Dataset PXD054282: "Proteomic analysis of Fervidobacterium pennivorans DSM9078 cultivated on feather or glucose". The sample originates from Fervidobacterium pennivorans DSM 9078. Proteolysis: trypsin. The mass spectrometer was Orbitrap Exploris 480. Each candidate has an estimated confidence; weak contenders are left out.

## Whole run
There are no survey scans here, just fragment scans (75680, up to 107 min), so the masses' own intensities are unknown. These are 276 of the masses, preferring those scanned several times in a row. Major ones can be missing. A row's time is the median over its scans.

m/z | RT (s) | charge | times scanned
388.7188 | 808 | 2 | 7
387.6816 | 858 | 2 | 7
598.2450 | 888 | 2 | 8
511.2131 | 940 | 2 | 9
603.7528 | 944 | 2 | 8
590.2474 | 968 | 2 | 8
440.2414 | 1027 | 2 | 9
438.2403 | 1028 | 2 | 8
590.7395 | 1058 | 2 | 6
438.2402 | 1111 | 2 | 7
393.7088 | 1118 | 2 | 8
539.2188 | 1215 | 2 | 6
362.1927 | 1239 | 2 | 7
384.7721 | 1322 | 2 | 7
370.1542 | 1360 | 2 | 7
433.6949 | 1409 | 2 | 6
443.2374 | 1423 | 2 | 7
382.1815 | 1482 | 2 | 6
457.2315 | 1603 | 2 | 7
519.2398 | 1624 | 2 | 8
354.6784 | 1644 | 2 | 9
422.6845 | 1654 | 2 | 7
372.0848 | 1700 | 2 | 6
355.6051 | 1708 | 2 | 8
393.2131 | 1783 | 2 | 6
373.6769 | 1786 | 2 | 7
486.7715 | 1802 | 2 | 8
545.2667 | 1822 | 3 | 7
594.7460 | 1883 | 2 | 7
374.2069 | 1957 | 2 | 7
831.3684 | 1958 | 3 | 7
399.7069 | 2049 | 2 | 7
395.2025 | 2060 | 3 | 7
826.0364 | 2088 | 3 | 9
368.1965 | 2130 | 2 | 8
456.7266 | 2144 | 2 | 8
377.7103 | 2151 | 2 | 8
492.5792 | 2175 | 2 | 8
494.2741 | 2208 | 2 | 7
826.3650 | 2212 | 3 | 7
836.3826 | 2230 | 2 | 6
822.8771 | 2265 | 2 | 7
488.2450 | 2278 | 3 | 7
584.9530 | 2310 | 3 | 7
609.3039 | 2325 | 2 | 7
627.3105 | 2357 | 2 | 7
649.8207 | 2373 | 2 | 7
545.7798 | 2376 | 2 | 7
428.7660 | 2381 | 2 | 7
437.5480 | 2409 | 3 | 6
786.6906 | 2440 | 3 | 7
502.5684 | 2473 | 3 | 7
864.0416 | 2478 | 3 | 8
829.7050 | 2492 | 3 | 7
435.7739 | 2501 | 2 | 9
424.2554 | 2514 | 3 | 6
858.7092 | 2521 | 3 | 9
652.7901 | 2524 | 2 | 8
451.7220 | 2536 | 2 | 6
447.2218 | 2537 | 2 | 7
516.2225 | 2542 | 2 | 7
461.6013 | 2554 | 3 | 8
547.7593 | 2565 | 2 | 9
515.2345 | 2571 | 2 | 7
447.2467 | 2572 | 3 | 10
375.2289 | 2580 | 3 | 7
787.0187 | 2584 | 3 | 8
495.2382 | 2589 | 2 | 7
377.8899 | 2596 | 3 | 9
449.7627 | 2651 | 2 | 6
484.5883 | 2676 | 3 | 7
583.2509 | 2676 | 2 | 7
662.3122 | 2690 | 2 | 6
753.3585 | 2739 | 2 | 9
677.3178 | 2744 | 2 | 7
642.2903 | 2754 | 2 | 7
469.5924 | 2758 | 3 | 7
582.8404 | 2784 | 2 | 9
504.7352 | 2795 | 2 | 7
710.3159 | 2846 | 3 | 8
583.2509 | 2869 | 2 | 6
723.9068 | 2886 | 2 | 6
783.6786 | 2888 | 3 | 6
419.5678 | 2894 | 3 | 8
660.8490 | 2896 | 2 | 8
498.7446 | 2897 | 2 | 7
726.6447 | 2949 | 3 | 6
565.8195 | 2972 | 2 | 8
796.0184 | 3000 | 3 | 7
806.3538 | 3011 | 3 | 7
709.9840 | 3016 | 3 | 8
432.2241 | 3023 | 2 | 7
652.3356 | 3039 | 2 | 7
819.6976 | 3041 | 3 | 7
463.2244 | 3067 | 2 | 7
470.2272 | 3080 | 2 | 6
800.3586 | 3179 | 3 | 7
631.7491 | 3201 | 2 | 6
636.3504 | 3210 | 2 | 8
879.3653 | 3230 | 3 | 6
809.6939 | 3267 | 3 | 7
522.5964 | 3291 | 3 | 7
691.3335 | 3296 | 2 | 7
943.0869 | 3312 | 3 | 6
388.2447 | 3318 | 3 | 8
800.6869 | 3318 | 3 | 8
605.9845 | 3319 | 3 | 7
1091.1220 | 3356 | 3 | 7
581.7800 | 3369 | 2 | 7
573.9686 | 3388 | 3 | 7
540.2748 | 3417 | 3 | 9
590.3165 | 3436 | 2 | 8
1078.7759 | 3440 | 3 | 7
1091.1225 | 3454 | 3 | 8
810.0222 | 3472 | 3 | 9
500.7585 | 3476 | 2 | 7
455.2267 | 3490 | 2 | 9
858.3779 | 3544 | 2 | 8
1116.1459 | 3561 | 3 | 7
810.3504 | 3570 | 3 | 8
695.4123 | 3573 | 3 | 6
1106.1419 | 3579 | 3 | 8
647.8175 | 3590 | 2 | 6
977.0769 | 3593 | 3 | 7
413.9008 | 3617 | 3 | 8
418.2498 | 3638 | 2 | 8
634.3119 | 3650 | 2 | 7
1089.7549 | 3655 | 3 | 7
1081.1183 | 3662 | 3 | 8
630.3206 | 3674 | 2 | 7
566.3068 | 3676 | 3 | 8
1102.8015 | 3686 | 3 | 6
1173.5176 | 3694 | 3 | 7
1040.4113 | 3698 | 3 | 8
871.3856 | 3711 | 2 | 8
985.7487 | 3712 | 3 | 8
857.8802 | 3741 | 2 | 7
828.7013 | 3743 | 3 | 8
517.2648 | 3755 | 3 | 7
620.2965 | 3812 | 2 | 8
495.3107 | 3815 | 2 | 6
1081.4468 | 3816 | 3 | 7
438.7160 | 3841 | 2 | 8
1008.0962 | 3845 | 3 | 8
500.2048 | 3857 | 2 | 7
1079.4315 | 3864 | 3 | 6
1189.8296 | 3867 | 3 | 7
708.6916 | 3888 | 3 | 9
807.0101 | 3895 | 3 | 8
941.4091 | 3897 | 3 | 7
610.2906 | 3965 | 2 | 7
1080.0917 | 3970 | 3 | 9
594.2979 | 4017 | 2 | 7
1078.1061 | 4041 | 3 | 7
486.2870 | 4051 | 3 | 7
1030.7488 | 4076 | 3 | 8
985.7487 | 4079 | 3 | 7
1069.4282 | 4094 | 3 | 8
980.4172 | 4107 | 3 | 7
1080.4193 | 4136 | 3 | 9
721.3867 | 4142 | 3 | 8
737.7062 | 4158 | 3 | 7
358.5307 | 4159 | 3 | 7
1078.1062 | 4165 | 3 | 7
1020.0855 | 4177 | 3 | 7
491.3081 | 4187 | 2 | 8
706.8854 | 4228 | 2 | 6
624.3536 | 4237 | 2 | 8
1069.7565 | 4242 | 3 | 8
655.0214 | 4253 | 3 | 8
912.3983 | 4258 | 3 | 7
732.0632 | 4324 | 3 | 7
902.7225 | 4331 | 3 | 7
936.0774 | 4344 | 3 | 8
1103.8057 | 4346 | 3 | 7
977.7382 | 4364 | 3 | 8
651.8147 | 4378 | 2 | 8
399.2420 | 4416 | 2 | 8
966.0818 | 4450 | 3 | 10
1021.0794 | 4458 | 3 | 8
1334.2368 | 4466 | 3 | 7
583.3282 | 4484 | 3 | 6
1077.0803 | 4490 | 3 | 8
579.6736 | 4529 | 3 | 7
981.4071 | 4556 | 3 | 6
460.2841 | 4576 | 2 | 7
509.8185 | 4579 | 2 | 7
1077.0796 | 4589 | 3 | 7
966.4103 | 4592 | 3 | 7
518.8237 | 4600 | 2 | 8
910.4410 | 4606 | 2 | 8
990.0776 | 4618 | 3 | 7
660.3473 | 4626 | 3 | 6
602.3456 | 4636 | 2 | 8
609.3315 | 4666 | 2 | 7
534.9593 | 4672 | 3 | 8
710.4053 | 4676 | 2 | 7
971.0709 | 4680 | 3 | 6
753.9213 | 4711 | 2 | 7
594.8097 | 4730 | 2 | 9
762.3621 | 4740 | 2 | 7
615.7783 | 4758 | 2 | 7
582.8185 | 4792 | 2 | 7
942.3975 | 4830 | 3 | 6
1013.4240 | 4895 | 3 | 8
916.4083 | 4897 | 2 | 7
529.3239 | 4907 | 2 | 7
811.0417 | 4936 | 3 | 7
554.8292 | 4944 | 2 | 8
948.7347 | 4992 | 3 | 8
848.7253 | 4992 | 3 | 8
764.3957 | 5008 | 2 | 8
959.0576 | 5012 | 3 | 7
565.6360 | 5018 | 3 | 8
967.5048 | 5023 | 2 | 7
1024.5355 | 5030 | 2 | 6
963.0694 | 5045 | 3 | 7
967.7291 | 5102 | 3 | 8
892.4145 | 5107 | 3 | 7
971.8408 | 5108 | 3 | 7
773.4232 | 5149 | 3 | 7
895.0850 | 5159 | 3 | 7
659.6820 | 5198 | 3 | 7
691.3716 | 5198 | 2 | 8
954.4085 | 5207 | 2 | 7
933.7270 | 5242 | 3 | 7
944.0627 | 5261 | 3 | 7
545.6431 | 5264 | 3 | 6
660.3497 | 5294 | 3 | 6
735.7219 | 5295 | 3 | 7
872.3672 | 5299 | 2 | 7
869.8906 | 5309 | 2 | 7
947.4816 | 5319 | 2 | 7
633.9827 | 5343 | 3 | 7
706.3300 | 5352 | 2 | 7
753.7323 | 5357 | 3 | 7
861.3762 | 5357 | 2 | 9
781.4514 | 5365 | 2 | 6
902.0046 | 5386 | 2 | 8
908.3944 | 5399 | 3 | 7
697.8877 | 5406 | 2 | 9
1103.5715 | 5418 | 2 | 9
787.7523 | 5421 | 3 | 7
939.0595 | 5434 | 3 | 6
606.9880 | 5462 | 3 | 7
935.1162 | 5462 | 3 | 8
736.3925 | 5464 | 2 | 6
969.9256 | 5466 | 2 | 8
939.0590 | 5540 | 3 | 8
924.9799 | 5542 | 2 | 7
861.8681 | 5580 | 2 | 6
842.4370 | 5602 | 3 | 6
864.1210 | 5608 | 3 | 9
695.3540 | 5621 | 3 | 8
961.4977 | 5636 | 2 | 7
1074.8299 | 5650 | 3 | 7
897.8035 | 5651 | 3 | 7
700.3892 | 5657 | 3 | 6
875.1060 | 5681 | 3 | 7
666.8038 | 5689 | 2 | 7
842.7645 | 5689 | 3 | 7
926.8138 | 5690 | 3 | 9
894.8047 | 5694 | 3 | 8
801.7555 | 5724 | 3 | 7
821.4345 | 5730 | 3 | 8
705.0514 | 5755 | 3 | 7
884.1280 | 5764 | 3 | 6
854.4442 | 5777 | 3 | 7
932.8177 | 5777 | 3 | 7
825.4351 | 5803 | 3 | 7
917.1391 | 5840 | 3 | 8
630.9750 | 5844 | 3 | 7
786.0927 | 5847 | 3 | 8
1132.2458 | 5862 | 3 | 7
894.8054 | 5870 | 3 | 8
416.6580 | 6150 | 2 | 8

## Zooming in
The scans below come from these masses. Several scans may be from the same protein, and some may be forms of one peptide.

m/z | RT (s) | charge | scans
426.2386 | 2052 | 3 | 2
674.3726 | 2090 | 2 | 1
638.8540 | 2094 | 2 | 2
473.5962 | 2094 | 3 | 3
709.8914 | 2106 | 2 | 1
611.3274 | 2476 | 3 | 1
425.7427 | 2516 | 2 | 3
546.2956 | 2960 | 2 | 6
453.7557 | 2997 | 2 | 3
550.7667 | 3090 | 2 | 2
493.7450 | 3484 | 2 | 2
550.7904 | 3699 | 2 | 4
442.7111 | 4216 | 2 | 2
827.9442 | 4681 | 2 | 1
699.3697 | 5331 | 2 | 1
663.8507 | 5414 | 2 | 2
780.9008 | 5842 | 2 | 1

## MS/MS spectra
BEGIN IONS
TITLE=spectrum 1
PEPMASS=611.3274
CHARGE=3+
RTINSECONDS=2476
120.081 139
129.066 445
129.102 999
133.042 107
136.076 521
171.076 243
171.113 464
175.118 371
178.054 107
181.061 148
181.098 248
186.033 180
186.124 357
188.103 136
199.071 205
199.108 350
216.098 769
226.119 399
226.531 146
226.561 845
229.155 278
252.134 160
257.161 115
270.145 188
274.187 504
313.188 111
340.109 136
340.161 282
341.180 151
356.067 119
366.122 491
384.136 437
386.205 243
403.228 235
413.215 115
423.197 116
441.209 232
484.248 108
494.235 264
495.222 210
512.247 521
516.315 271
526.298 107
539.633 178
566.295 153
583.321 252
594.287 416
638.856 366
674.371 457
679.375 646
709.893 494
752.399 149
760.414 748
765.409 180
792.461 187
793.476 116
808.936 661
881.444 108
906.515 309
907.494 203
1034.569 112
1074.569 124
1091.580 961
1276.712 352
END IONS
Shortlist:
1. TNPTAAGKGQNLYIEVR (99%)
From: Uncharacterized protein (Ferpe_1343, H9UD27)
Ion assignments: {"129.066": "internal-AG", "136.076": "imm. Y", "171.113": "internal-PT-CO", "175.118": "y1", "181.098": "internal-PT-H2O", "186.124": "internal-GK", "188.103": "a2", "199.071": "b2-NH3", "199.108": "internal-PT", "216.098": "b2", "252.134": "internal-PTA-H2O", "257.161": "y2-NH3", "270.145": "internal-PTA", "274.187": "y2", "341.180": "internal-PTAA", "386.205": "y3-NH3", "403.228": "y3", "413.215": "internal-GQNL", "512.247": "b11-NH3++", "516.315": "y4", "526.298": "internal-PTAAGK", "539.633": "y15+++", "638.856": "y11++", "674.371": "y12++", "679.375": "y5", "709.893": "y13++", "760.414": "y14++", "792.461": "y6", "808.936": "y15++", "906.515": "y7", "1034.569": "y8", "1074.569": "y9-NH3", "1091.580": "y9", "1276.712": "y11"}

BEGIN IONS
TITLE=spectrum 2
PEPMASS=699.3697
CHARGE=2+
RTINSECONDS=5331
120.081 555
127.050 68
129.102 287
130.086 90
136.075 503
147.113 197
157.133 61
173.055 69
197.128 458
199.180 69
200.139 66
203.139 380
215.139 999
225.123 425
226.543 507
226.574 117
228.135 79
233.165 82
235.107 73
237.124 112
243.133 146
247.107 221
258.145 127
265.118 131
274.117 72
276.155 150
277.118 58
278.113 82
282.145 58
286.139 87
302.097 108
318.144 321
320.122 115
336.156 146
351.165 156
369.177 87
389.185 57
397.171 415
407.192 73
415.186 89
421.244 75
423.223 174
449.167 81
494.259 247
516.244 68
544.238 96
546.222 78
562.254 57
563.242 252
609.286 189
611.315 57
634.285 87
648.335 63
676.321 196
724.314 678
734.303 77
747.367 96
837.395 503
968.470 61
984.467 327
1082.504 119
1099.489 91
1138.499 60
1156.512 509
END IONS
Shortlist:
1. YTAIAPTSYNILA (75%)
2. something unlisted (25%)
From: Uncharacterized protein (Ferpe_1343, H9UD27), if the peptide is right
Ion assignments: {"136.075": "imm. Y", "203.139": "y2", "237.124": "a2", "247.107": "b2-H2O", "265.118": "b2", "318.144": "b3-H2O", "336.156": "b3", "968.470": "b9", "1082.504": "b10"}

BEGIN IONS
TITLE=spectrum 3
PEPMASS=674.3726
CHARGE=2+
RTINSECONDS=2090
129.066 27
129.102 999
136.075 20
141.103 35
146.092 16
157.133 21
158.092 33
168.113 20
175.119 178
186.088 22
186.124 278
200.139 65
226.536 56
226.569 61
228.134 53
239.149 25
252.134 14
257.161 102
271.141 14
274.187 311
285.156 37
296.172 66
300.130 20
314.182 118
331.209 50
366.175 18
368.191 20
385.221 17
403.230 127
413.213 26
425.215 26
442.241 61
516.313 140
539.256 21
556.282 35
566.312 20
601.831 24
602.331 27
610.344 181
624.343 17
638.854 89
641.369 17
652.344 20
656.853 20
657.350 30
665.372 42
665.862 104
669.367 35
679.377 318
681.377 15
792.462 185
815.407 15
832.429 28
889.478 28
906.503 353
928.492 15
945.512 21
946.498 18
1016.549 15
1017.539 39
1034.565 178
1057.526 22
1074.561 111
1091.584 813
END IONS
Against scan 1, the neutral mass is about 484.23 Da lighter. The peaks in common include scan 1's y3, y4, y5, y6, y7, y8, y9 and y11++.
Shortlist:
1. AGKGQNLYIEVR (99%)
From: Uncharacterized protein (Ferpe_1343, H9UD27)
Ion assignments: {"129.066": "b2", "136.075": "imm. Y", "158.092": "y1-NH3", "175.119": "y1", "186.088": "internal-GQ", "186.124": "internal-GK", "200.139": "internal-NL-CO", "228.134": "internal-NL", "239.149": "b3-H2O", "257.161": "b3", "274.187": "y2", "296.172": "b4-H2O", "300.130": "internal-GQN", "314.182": "b4", "385.221": "y3-H2O", "403.230": "y3", "413.213": "internal-GQNL", "425.215": "b5-NH3", "442.241": "b5", "516.313": "y4", "539.256": "b6-NH3", "556.282": "b6", "601.831": "y10-NH3++", "602.331": "y10-NH3++ isotope", "610.344": "y10++", "638.854": "y11++", "641.369": "a7", "652.344": "b7-NH3", "665.372": "prec-H2O++", "665.862": "prec-NH3++", "669.367": "b7", "679.377": "y5", "792.462": "y6", "815.407": "b8-NH3", "832.429": "b8", "889.478": "y7-NH3", "906.503": "y7", "928.492": "b9-NH3", "945.512": "b9", "1016.549": "y8-H2O", "1017.539": "y8-NH3", "1034.565": "y8", "1057.526": "b10-NH3", "1074.561": "b10", "1091.584": "y9"}

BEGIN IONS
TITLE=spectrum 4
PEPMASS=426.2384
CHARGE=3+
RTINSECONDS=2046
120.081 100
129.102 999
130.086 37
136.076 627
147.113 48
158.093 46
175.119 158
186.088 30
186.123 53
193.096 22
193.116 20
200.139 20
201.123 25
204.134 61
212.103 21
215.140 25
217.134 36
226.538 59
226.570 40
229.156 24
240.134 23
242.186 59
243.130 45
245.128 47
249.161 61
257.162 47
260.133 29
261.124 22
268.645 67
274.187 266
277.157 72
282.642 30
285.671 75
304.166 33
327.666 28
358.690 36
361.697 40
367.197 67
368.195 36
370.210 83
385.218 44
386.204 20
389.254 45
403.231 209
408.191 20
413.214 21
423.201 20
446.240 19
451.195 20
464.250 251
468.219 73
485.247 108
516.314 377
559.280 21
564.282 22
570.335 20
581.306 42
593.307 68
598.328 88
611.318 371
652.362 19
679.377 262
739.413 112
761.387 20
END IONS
Against scan 3, this peptide measures about 71.04 Da lighter. The peaks in common include scan 3's y1, y2, y3, y4 and y5. Shifted by that mass: scan 3's b3 to 186.123 (b2 here), b6 to 485.247 (b5 here), b7 to 598.328 (b6 here), b8 to 761.387 (b7 here).
Shortlist:
1. GKGQNLYIEVR (99%)
From: Uncharacterized protein (Ferpe_1343, H9UD27)
Ion assignments: {"136.076": "imm. Y", "158.093": "y1-NH3", "175.119": "y1", "186.088": "internal-GQ", "186.123": "b2", "193.116": "y3-H2O++", "243.130": "b5++", "257.162": "y2-NH3", "274.187": "y2", "385.218": "y3-H2O", "386.204": "y3-NH3", "403.231": "y3", "413.214": "internal-GQNL", "468.219": "b5-NH3", "485.247": "b5", "516.314": "y4", "570.335": "a6", "581.306": "b6-NH3", "598.328": "b6", "679.377": "y5", "761.387": "b7"}

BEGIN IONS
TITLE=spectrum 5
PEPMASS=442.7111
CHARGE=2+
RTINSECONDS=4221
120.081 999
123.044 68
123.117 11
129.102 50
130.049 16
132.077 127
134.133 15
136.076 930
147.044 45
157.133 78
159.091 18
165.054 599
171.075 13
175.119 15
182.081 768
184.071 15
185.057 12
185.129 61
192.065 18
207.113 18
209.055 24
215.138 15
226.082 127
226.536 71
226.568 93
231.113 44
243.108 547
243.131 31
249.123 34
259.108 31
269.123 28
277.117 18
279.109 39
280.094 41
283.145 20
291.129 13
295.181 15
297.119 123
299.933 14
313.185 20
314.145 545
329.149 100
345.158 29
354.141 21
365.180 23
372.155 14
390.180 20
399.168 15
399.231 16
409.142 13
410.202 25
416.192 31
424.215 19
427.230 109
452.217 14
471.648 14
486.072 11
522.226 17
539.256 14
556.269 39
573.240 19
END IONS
Shortlist:
1. NQAIEFY (90%)
From: Uncharacterized protein (Ferpe_1343, H9UD27)
Ion assignments: {"120.081": "imm. F", "136.076": "imm. Y", "157.133": "internal-AI-CO", "182.081": "y1", "185.129": "internal-AI", "215.138": "internal-IE-CO", "226.082": "b2-NH3", "243.108": "b2", "243.131": "internal-IE", "249.123": "internal-EF-CO", "259.108": "internal-EF-H2O", "277.117": "internal-EF", "297.119": "b3-NH3", "313.185": "internal-QAI", "314.145": "b3", "329.149": "y2", "399.231": "a4", "410.202": "b4-NH3", "427.230": "b4", "556.269": "b5"}

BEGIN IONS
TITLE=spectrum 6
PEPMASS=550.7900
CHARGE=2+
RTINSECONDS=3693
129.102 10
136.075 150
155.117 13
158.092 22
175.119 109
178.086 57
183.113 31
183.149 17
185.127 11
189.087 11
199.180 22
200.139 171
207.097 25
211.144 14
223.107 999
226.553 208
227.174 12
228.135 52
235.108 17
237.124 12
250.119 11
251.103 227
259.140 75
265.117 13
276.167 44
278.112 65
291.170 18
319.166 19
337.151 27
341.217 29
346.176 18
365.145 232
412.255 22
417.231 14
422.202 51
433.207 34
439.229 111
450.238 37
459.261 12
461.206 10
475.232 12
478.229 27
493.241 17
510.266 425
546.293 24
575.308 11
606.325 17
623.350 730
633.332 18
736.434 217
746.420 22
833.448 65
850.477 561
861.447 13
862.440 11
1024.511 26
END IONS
Shortlist:
1. SYNILAYTR (99%)
From: Uncharacterized protein (Ferpe_1343, H9UD27)
Ion assignments: {"136.075": "imm. Y", "158.092": "y1-NH3", "175.119": "y1", "185.127": "internal-LA", "199.180": "internal-IL-CO", "200.139": "internal-NI-CO", "223.107": "a2", "227.174": "internal-IL", "228.135": "internal-NI", "235.108": "internal-AY", "237.124": "internal-YT-CO", "250.119": "internal-YN-CO", "251.103": "b2", "259.140": "y2-NH3", "265.117": "internal-YT", "276.167": "y2", "278.112": "internal-YN", "337.151": "a3", "341.217": "internal-NIL", "365.145": "b3", "412.255": "internal-NILA", "417.231": "y7-NH3++", "422.202": "y3-NH3", "439.229": "y3", "461.206": "b4-NH3", "478.229": "b4", "493.241": "y4-NH3", "510.266": "y4", "606.325": "y5-NH3", "623.350": "y5", "736.434": "y6", "833.448": "y7-NH3", "850.477": "y7"}

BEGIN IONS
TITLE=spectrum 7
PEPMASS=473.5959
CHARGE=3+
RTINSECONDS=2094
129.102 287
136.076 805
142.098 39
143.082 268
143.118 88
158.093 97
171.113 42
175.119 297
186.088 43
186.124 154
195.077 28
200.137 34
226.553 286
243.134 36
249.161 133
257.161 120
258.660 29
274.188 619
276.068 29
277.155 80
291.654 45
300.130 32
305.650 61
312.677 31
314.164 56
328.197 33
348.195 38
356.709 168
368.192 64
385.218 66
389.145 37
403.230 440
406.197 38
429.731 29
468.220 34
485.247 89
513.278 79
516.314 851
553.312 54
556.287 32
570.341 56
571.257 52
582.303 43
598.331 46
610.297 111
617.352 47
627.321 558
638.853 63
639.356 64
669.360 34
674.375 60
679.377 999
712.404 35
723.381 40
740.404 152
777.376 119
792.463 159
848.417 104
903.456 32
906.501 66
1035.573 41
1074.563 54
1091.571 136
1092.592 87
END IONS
Compared with scan 3, this peptide measures about 71.04 Da heavier. Recurring here: scan 3's y1, y2, y3, y4, y5, y6, y7 and y11++. Moved by the same mass: that scan's b3 to 328.197 (b4 here), b4 to 385.218 (b5 here), b5 to 513.278 (b6 here), b6 to 627.321 (b7 here), b7 to 740.404 (b8 here).
Shortlist:
1. AAGKGQNLYIEVR (99%)
From: Uncharacterized protein (Ferpe_1343, H9UD27)
Ion assignments: {"136.076": "imm. Y", "143.082": "b2", "158.093": "y1-NH3", "175.119": "y1", "186.088": "internal-GQ", "186.124": "internal-GK", "243.134": "internal-IE", "249.161": "internal-LY-CO", "257.161": "y2-NH3", "258.660": "y4++", "274.188": "y2", "277.155": "internal-LY", "300.130": "internal-GQN", "305.650": "b7-NH3++", "314.164": "b7++", "328.197": "b4", "368.192": "b5-NH3", "385.218": "b5", "403.230": "y3", "406.197": "internal-YIE", "513.278": "b6", "516.314": "y4", "610.297": "b7-NH3", "627.321": "b7", "638.853": "y11++", "639.356": "y11++ isotope", "674.375": "y12++", "679.377": "y5", "723.381": "b8-NH3", "740.404": "b8", "792.463": "y6", "906.501": "y7", "1074.563": "y9-NH3"}

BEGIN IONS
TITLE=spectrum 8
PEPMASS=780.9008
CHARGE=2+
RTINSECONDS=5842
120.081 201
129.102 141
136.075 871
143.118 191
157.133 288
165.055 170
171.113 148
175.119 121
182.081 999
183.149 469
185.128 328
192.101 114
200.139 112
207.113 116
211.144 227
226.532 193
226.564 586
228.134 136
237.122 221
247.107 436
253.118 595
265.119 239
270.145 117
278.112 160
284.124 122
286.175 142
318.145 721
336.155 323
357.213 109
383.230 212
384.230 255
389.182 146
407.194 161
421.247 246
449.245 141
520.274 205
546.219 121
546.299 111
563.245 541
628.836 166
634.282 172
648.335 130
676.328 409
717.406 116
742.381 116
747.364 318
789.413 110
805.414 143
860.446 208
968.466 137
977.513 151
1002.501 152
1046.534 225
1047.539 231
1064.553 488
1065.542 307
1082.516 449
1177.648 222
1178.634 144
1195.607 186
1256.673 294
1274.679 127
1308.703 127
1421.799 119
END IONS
Shortlist:
1. YTAIAPTSYNILAY (99%)
From: Uncharacterized protein (Ferpe_1343, H9UD27)
Ion assignments: {"136.075": "imm. Y", "182.081": "y1", "237.122": "a2", "247.107": "b2-H2O", "253.118": "y2", "265.119": "b2", "270.145": "internal-APT", "286.175": "internal-TAI", "318.145": "b3-H2O", "336.155": "b3", "357.213": "internal-TAIA", "383.230": "internal-IAPT", "421.247": "a4", "449.245": "b4", "520.274": "b5", "563.245": "internal-PTSYN", "676.328": "internal-PTSYNI", "805.414": "b8", "968.466": "b9", "1082.516": "b10", "1195.607": "b11", "1308.703": "b12"}

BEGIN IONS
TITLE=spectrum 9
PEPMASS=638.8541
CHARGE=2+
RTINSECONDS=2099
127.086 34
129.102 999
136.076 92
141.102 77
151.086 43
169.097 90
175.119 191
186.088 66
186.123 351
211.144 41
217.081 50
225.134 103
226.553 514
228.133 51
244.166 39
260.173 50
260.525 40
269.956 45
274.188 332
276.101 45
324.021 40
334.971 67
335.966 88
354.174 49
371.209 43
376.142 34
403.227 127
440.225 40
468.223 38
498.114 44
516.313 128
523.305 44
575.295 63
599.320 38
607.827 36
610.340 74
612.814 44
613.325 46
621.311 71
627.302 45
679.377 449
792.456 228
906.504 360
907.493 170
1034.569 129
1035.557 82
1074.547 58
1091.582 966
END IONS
The same neutral mass as scan 4, at another charge. Recurring here: that scan's b2, y1, y2, y3, y4 and y5.
Shortlist:
1. GKGQNLYIEVR (99%)
From: Uncharacterized protein (Ferpe_1343, H9UD27)
Ion assignments: {"136.076": "imm. Y", "169.097": "b2-NH3", "175.119": "y1", "186.088": "internal-GQ", "186.123": "b2", "225.134": "b3-H2O", "228.133": "internal-NL", "274.188": "y2", "354.174": "b4-NH3", "371.209": "b4", "403.227": "y3", "468.223": "b5-NH3", "516.313": "y4", "610.340": "y10++", "679.377": "y5", "792.456": "y6", "906.504": "y7", "1034.569": "y8", "1074.547": "y9-NH3", "1091.582": "y9"}

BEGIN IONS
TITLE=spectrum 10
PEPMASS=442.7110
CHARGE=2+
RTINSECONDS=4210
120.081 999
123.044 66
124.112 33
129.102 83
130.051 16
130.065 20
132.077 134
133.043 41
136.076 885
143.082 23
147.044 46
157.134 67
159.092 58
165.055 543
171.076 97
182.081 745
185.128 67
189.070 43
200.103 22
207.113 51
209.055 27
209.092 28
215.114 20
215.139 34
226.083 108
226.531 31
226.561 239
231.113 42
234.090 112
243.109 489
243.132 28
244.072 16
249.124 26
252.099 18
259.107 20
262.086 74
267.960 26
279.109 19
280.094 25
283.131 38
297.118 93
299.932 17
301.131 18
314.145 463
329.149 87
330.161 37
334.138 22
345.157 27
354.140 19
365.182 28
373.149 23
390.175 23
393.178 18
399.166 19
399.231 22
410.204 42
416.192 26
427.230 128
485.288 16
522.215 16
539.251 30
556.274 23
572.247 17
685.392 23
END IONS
Same precursor as scan 5 and at about the same time. Shared peaks include that scan's b2, b3, b4, b5, y1 and y2.
Shortlist:
1. NQAIEFY (95%)
From: Uncharacterized protein (Ferpe_1343, H9UD27)
Ion assignments: {"120.081": "imm. F", "136.076": "imm. Y", "157.134": "internal-AI-CO", "182.081": "y1", "185.128": "internal-AI", "200.103": "internal-QA", "215.114": "a2", "215.139": "internal-IE-CO", "226.083": "b2-NH3", "243.109": "b2", "243.132": "internal-IE", "297.118": "b3-NH3", "314.145": "b3", "329.149": "y2", "410.204": "b4-NH3", "427.230": "b4", "539.251": "b5-NH3", "556.274": "b5"}

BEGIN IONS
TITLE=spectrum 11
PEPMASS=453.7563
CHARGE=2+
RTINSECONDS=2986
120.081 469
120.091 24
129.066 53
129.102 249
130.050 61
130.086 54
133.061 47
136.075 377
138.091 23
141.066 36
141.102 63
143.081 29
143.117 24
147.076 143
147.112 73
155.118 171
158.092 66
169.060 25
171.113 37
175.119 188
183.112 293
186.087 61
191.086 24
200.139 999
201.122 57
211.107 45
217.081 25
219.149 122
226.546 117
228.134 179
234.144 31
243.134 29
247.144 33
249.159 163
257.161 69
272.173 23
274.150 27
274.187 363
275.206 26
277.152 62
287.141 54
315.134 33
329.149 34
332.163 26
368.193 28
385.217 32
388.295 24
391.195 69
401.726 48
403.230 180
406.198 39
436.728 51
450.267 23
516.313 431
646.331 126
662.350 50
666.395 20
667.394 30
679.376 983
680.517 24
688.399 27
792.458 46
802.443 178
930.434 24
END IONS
Relative to scan 4, the neutral mass is about 370.20 Da lighter. Recurring here: that scan's y1, y2, y3, y4 and y5. Moved by the same mass: scan 4's b6 to 228.134 (b2 here), b7 to 391.195 (b3 here).
Shortlist:
1. NLYIEVR (99%)
From: Uncharacterized protein (Ferpe_1343, H9UD27)
Ion assignments: {"136.075": "imm. Y", "158.092": "y1-NH3", "175.119": "y1", "200.139": "a2", "211.107": "b2-NH3", "228.134": "b2", "243.134": "internal-IE", "249.159": "internal-LY-CO", "257.161": "y2-NH3", "274.187": "y2", "277.152": "internal-LY", "385.217": "y3-H2O", "391.195": "b3", "403.230": "y3", "406.198": "internal-YIE", "516.313": "y4", "662.350": "y5-NH3", "679.376": "y5", "792.458": "y6"}

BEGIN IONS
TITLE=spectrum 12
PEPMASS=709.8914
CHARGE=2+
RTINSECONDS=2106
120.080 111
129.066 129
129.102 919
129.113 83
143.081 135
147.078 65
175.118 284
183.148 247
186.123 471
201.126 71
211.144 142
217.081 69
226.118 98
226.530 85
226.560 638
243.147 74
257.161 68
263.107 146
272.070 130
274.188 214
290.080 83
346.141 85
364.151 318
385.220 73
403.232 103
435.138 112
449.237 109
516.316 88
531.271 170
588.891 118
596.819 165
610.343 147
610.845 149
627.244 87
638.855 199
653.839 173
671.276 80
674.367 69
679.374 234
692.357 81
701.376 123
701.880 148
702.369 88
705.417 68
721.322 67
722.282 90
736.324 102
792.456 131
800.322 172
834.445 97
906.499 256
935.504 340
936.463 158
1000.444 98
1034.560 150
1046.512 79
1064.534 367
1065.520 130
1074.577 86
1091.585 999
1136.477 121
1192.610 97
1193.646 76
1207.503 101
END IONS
The same neutral mass as scan 7, at another charge and at about the same time. Recurring here: scan 7's y2, y3, y4, y5, y6, y7, y11++ and y12++.
Shortlist:
1. AAGKGQNLYIEVR (99%)
From: Uncharacterized protein (Ferpe_1343, H9UD27)
Ion assignments: {"129.113": "imm. R", "143.081": "b2", "175.118": "y1", "243.147": "internal-GKG", "257.161": "y2-NH3", "274.188": "y2", "385.220": "b5", "403.232": "y3", "516.316": "y4", "610.343": "y10++", "610.845": "y10++ isotope", "638.855": "y11++", "674.367": "y12++", "679.374": "y5", "701.376": "prec-NH3++", "701.880": "prec-NH3++ isotope", "792.456": "y6", "906.499": "y7", "1034.560": "y8", "1091.585": "y9"}

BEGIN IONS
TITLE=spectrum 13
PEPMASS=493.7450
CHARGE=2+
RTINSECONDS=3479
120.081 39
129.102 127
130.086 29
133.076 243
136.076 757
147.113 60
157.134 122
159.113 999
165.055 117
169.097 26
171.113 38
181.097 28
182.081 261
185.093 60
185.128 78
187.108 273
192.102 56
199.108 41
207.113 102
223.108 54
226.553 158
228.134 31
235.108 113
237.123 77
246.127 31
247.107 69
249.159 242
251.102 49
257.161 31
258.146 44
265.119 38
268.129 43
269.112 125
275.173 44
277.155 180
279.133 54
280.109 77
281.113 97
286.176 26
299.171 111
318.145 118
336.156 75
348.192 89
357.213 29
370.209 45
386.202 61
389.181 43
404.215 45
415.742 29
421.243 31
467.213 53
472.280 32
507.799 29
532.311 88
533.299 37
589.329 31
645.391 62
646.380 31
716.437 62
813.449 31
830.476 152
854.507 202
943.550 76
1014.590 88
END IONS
Relative to scan 8, this peptide measures about 574.31 Da lighter. Recurring here: scan 8's b2, b3 and y1.
Shortlist:
1. YTAIAPTSY (80%)
2. something unlisted (20%)
From: Uncharacterized protein (Ferpe_1343, H9UD27), if the peptide is right
Ion assignments: {"136.076": "imm. Y", "182.081": "y1", "237.123": "a2", "247.107": "b2-H2O", "251.102": "y2-H2O", "265.119": "b2", "269.112": "y2", "286.176": "internal-TAI", "318.145": "b3-H2O", "336.156": "b3", "357.213": "internal-TAIA", "467.213": "y4"}

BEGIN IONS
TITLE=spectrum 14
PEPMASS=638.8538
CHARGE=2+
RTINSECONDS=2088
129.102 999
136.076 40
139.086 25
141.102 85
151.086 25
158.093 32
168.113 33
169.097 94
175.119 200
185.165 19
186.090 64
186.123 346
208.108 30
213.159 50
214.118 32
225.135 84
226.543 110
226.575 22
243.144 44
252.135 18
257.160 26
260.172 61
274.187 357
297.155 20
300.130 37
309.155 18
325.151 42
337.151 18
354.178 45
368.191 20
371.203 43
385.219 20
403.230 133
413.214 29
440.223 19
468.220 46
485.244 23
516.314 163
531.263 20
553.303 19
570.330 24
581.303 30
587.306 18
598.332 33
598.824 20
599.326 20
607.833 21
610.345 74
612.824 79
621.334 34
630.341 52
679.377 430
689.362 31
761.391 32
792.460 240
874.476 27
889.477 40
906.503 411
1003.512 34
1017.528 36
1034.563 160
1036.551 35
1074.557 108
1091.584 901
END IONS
The same neutral mass as scan 4, in a different charge state. Recurring here: scan 4's b5, b6, b7, y1, y2, y3, y4 and y5.
Shortlist:
1. GKGQNLYIEVR (99%)
From: Uncharacterized protein (Ferpe_1343, H9UD27)
Ion assignments: {"136.076": "imm. Y", "158.093": "y1-NH3", "168.113": "b2-H2O", "169.097": "b2-NH3", "175.119": "y1", "186.123": "b2", "225.135": "b3-H2O", "243.144": "b3", "257.160": "y2-NH3", "274.187": "y2", "300.130": "internal-GQN", "354.178": "b4-NH3", "371.203": "b4", "385.219": "y3-H2O", "403.230": "y3", "413.214": "internal-GQNL", "468.220": "b5-NH3", "485.244": "b5", "516.314": "y4", "581.303": "b6-NH3", "598.332": "b6", "610.345": "y10++", "630.341": "prec-NH3++", "679.377": "y5", "761.391": "b7", "792.460": "y6", "874.476": "b8", "889.477": "y7-NH3", "906.503": "y7", "1003.512": "b9", "1017.528": "y8-NH3", "1034.563": "y8", "1074.557": "y9-NH3", "1091.584": "y9"}

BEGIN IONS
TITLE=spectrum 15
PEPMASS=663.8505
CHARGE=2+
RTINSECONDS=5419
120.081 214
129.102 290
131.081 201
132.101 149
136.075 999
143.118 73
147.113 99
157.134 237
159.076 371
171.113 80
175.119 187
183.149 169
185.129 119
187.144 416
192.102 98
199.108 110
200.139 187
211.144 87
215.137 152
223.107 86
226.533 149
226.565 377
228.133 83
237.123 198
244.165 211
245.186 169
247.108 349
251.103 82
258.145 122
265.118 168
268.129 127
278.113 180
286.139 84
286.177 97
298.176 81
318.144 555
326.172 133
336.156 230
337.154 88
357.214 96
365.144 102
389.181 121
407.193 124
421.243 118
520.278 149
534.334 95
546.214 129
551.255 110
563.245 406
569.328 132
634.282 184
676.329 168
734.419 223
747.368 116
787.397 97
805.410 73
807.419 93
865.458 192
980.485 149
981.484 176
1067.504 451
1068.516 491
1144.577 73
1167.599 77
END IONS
Against scan 8, the neutral mass is about 234.10 Da lighter. The peaks in common include scan 8's b2, b3, b5 and b8.
Shortlist:
1. YTAIAPTSYNIL (98%)
From: Uncharacterized protein (Ferpe_1343, H9UD27)
Ion assignments: {"132.101": "y1", "136.075": "imm. Y", "237.123": "a2", "245.186": "y2", "247.108": "b2-H2O", "265.118": "b2", "268.129": "internal-PTS-H2O", "286.139": "internal-PTS", "286.177": "internal-TAI", "318.144": "b3-H2O", "336.156": "b3", "357.214": "internal-TAIA", "365.144": "internal-SYN", "520.278": "b5", "563.245": "internal-PTSYN", "676.329": "internal-PTSYNI", "787.397": "b8-H2O", "805.410": "b8", "807.419": "y7"}

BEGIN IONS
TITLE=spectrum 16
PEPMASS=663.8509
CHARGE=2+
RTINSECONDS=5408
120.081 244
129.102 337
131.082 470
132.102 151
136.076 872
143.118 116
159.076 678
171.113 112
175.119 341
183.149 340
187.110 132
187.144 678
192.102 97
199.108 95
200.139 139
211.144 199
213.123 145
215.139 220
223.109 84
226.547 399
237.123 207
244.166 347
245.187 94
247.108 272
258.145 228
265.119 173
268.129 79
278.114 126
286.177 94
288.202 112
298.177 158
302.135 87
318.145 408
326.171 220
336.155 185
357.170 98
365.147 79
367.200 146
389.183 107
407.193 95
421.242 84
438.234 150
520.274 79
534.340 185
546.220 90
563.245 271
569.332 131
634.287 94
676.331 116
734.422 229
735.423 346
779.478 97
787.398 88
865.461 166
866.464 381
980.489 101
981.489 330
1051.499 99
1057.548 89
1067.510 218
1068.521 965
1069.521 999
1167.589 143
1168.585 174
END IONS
Same precursor as scan 15 and at about the same time. Recurring here: that scan's b2, b3, b5, y1 and y2.
Shortlist:
1. YTAIAPTSYNIL (80%)
2. something unlisted (20%)
From: Uncharacterized protein (Ferpe_1343, H9UD27), if the peptide is right
Ion assignments: {"132.102": "y1", "136.076": "imm. Y", "237.123": "a2", "245.187": "y2", "247.108": "b2-H2O", "265.119": "b2", "318.145": "b3-H2O", "336.155": "b3", "520.274": "b5", "787.398": "b8-H2O"}

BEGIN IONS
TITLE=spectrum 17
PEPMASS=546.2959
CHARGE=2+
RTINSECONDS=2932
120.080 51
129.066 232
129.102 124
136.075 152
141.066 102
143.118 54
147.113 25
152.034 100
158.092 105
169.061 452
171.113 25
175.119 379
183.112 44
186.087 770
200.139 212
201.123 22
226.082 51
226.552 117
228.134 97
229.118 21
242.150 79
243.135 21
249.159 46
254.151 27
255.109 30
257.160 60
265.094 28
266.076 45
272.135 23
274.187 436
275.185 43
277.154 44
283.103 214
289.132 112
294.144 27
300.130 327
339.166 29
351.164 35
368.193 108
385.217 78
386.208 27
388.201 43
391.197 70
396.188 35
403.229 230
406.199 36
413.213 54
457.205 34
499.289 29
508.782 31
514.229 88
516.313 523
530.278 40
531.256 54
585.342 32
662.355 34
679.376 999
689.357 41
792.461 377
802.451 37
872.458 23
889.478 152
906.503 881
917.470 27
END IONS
Compared with scan 11, this peptide measures about 185.08 Da heavier. The peaks in common include that scan's y1, y2, y3, y4, y5 and y6. Shifted by that mass: that scan's b2 to 413.213 (b4 here).
Shortlist:
1. GQNLYIEVR (99%)
From: Uncharacterized protein (Ferpe_1343, H9UD27)
Ion assignments: {"136.075": "imm. Y", "158.092": "a2", "169.061": "b2-NH3", "175.119": "y1", "186.087": "b2", "200.139": "internal-NL-CO", "201.123": "internal-EV-CO", "228.134": "internal-NL", "229.118": "internal-EV", "243.135": "internal-IE", "249.159": "internal-LY-CO", "257.160": "y2-NH3", "272.135": "a3", "274.187": "y2", "277.154": "internal-LY", "283.103": "b3-NH3", "300.130": "b3", "385.217": "y3-H2O", "391.197": "internal-NLY", "396.188": "b4-NH3", "403.229": "y3", "406.199": "internal-YIE", "413.213": "b4", "499.289": "y4-NH3", "508.782": "y8-H2O++", "516.313": "y4", "662.355": "y5-NH3", "679.376": "y5", "689.357": "b6", "792.461": "y6", "889.478": "y7-NH3", "906.503": "y7", "917.470": "b8"}

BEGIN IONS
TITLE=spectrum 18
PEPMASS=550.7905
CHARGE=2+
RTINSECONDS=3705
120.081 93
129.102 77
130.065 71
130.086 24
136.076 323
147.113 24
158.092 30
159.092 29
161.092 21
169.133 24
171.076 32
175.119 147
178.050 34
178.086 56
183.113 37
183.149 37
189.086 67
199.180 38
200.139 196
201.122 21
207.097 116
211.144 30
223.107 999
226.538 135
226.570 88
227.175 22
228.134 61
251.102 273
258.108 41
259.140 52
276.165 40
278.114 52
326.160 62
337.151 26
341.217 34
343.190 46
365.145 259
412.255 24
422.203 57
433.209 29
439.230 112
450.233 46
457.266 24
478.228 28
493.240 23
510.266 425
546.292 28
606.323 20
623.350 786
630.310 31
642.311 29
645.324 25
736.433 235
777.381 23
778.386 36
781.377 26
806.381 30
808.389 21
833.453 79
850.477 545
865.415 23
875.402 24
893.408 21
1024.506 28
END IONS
Same precursor as scan 6 and at about the same time. Shared peaks include scan 6's b4, y1, y2, y3, y4, y5, y6 and y7.
Shortlist:
1. SYNILAYTR (99%)
From: Uncharacterized protein (Ferpe_1343, H9UD27)
Ion assignments: {"136.076": "imm. Y", "158.092": "y1-NH3", "175.119": "y1", "199.180": "internal-IL-CO", "200.139": "internal-NI-CO", "223.107": "a2", "227.175": "internal-IL", "228.134": "internal-NI", "251.102": "b2", "259.140": "y2-NH3", "276.165": "y2", "278.114": "internal-YN", "337.151": "a3", "341.217": "internal-NIL", "365.145": "b3", "412.255": "internal-NILA", "422.203": "y3-NH3", "439.230": "y3", "450.233": "a4", "478.228": "b4", "493.240": "y4-NH3", "510.266": "y4", "606.323": "y5-NH3", "623.350": "y5", "645.324": "b6-NH3", "736.433": "y6", "808.389": "b7-NH3", "833.453": "y7-NH3", "850.477": "y7"}

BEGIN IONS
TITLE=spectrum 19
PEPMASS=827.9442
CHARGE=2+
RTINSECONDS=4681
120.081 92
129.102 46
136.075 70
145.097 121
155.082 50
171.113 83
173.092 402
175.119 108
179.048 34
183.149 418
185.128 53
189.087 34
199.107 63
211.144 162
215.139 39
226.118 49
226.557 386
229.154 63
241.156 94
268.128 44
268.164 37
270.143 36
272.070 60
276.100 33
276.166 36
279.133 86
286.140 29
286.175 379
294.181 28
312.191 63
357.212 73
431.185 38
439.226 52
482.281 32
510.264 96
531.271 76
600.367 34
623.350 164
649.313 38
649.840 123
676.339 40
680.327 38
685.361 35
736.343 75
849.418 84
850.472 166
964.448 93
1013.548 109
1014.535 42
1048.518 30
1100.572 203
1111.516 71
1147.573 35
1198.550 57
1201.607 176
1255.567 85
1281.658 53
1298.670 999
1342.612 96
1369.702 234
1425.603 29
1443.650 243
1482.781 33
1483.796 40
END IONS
Compared with scan 18, this peptide measures about 554.31 Da heavier. Recurring here: scan 18's y1, y2, y3, y4, y5 and y7.
Shortlist:
1. TAIAPTSYNILAYTR (99%)
From: Uncharacterized protein (Ferpe_1343, H9UD27)
Ion assignments: {"136.075": "imm. Y", "145.097": "a2", "155.082": "b2-H2O", "171.113": "internal-PT-CO", "173.092": "b2", "175.119": "y1", "185.128": "internal-AI", "189.087": "internal-TS", "199.107": "internal-PT", "268.128": "internal-PTS-H2O", "268.164": "b3-H2O", "270.143": "internal-APT", "276.166": "y2", "286.140": "internal-PTS", "286.175": "b3", "357.212": "b4", "439.226": "y3", "510.264": "y4", "623.350": "y5", "649.840": "y11++", "685.361": "y12++", "850.472": "y7", "1013.548": "y8", "1014.535": "b10-H2O", "1100.572": "y9", "1201.607": "y10", "1281.658": "y11-NH3", "1298.670": "y11", "1369.702": "y12", "1482.781": "y13", "1483.796": "y13 isotope"}

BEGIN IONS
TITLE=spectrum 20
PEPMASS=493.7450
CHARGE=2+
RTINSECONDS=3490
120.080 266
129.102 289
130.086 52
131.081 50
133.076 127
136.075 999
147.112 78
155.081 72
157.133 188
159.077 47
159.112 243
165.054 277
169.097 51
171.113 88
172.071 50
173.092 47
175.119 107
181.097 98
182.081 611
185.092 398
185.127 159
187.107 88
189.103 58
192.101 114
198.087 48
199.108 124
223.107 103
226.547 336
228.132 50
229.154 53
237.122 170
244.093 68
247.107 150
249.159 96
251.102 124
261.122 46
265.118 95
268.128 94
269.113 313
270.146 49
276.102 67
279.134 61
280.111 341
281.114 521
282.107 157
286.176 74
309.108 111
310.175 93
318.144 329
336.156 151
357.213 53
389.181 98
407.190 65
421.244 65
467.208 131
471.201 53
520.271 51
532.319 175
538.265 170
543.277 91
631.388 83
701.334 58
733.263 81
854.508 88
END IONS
Compared with scan 15, this peptide measures about 340.21 Da lighter. Recurring here: that scan's b2, b3 and b5. Shifted by that mass: scan 15's y7 to 467.208 (y4 here).
Shortlist:
1. YTAIAPTSY (98%)
From: Uncharacterized protein (Ferpe_1343, H9UD27)
Ion assignments: {"136.075": "imm. Y", "182.081": "y1", "237.122": "a2", "247.107": "b2-H2O", "251.102": "y2-H2O", "265.118": "b2", "269.113": "y2", "270.146": "internal-APT", "286.176": "internal-TAI", "318.144": "b3-H2O", "336.156": "b3", "357.213": "internal-TAIA", "467.208": "y4", "520.271": "b5"}

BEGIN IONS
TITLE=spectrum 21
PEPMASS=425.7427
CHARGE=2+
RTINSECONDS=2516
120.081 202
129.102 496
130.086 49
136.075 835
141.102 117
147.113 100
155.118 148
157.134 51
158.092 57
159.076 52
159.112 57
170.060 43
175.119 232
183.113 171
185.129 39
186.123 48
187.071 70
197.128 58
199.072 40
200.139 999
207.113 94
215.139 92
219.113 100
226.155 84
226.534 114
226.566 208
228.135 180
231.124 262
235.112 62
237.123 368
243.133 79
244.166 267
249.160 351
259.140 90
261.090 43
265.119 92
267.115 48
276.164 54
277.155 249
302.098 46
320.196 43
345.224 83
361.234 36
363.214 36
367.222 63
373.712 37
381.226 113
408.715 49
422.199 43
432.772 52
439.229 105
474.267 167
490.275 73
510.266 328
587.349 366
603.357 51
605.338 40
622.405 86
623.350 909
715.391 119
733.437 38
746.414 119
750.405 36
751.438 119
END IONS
Compared with scan 6, the neutral mass is about 250.09 Da lighter. The peaks in common include that scan's y1, y2, y3, y4 and y5. Shifted by that mass: scan 6's b4 to 228.135 (b2 here).
Shortlist:
1. NILAYTR (98%)
From: Uncharacterized protein (Ferpe_1343, H9UD27)
Ion assignments: {"136.075": "imm. Y", "158.092": "y1-NH3", "175.119": "y1", "200.139": "a2", "228.135": "b2", "259.140": "y2-NH3", "276.164": "y2", "422.199": "y3-NH3", "439.229": "y3", "510.266": "y4", "605.338": "y5-H2O", "623.350": "y5"}

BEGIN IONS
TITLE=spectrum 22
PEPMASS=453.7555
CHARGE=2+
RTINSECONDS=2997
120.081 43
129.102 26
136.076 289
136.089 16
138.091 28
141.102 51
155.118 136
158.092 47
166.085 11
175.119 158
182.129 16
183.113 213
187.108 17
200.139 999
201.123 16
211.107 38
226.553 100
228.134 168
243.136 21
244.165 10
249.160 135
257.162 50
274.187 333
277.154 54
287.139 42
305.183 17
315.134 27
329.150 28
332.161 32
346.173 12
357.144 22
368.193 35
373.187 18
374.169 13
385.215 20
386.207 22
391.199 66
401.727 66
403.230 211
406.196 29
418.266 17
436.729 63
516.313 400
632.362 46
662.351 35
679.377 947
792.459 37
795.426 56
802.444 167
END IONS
Same precursor as scan 11 and at about the same time. Shared peaks include that scan's b2, b3, y1, y2, y3, y4, y5 and y6.
Shortlist:
1. NLYIEVR (99%)
From: Uncharacterized protein (Ferpe_1343, H9UD27)
Ion assignments: {"136.076": "imm. Y", "158.092": "y1-NH3", "175.119": "y1", "200.139": "a2", "211.107": "b2-NH3", "228.134": "b2", "243.136": "internal-IE", "249.160": "internal-LY-CO", "257.162": "y2-NH3", "274.187": "y2", "277.154": "internal-LY", "373.187": "b3-H2O", "374.169": "b3-NH3", "385.215": "y3-H2O", "386.207": "y3-NH3", "391.199": "b3", "403.230": "y3", "406.196": "internal-YIE", "516.313": "y4", "662.351": "y5-NH3", "679.377": "y5", "792.459": "y6"}

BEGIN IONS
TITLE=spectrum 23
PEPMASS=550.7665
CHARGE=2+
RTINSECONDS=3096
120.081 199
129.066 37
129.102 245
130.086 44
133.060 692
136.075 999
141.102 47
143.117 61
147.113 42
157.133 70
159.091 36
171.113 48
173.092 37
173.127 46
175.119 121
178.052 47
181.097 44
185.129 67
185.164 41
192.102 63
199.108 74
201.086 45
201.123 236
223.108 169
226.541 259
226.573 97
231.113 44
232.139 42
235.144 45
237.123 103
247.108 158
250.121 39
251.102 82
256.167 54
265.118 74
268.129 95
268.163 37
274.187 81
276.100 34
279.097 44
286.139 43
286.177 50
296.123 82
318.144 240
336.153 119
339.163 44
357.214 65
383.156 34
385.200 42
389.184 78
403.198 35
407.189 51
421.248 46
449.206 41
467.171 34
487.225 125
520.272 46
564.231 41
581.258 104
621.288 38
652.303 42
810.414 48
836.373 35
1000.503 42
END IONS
Compared with scan 20, this peptide measures about 114.04 Da heavier. The peaks in common include scan 20's b2, b3 and b5. Moved by the same mass: that scan's y1 to 296.123 (y2 here), y2 to 383.156 (y3 here), y4 to 581.258 (y5 here).
Shortlist:
1. YTAIAPTSYN (99%)
From: Uncharacterized protein (Ferpe_1343, H9UD27)
Ion assignments: {"133.060": "y1", "136.075": "imm. Y", "157.133": "internal-AI-CO", "171.113": "internal-PT-CO", "173.092": "internal-TA", "181.097": "internal-PT-H2O", "185.129": "internal-AI", "199.108": "internal-PT", "223.108": "internal-SY-CO", "237.123": "a2", "247.108": "b2-H2O", "251.102": "internal-SY", "256.167": "internal-AIA", "265.118": "b2", "268.129": "internal-PTS-H2O", "268.163": "internal-TAI-H2O", "279.097": "y2-NH3", "286.139": "internal-PTS", "286.177": "internal-TAI", "296.123": "y2", "318.144": "b3-H2O", "336.153": "b3", "357.214": "internal-TAIA", "383.156": "y3", "467.171": "y4-NH3", "520.272": "b5", "564.231": "y5-NH3", "581.258": "y5"}

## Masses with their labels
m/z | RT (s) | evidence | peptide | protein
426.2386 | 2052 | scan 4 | GKGQNLYIEVR | Uncharacterized protein (H9UD27)
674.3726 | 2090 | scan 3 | AGKGQNLYIEVR | Uncharacterized protein (H9UD27)
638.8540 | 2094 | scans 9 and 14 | GKGQNLYIEVR | Uncharacterized protein (H9UD27)
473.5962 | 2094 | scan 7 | AAGKGQNLYIEVR | Uncharacterized protein (H9UD27)
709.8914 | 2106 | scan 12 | AAGKGQNLYIEVR | Uncharacterized protein (H9UD27)
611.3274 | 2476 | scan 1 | TNPTAAGKGQNLYIEVR | Uncharacterized protein (H9UD27)
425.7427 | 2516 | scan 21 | NILAYTR | Uncharacterized protein (H9UD27)
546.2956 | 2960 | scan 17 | GQNLYIEVR | Uncharacterized protein (H9UD27)
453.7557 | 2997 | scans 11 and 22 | NLYIEVR | Uncharacterized protein (H9UD27)
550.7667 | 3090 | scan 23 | YTAIAPTSYN | Uncharacterized protein (H9UD27)
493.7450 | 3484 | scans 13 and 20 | YTAIAPTSY | Uncharacterized protein (H9UD27)
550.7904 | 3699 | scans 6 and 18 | SYNILAYTR | Uncharacterized protein (H9UD27)
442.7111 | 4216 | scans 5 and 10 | NQAIEFY | Uncharacterized protein (H9UD27)
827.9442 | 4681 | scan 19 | TAIAPTSYNILAYTR | Uncharacterized protein (H9UD27)
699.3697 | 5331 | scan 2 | YTAIAPTSYNILA (uncertain) | Uncharacterized protein (H9UD27), if the peptide is right
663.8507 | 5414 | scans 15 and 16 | YTAIAPTSYNIL | Uncharacterized protein (H9UD27)
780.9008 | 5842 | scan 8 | YTAIAPTSYNILAY | Uncharacterized protein (H9UD27)

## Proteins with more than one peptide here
- Scans 1, 3, 4, 5, 6, 7, 8, 9, 10, 11, 12, 14, 15, 17, 18, 19, 20, 21, 22 and 23: 14 peptides of Uncharacterized protein (Ferpe_1343, H9UD27). These scans cover residues 522-544 and 548-564 of its 804 residues. Scans 2, 13 and 16 may belong here too.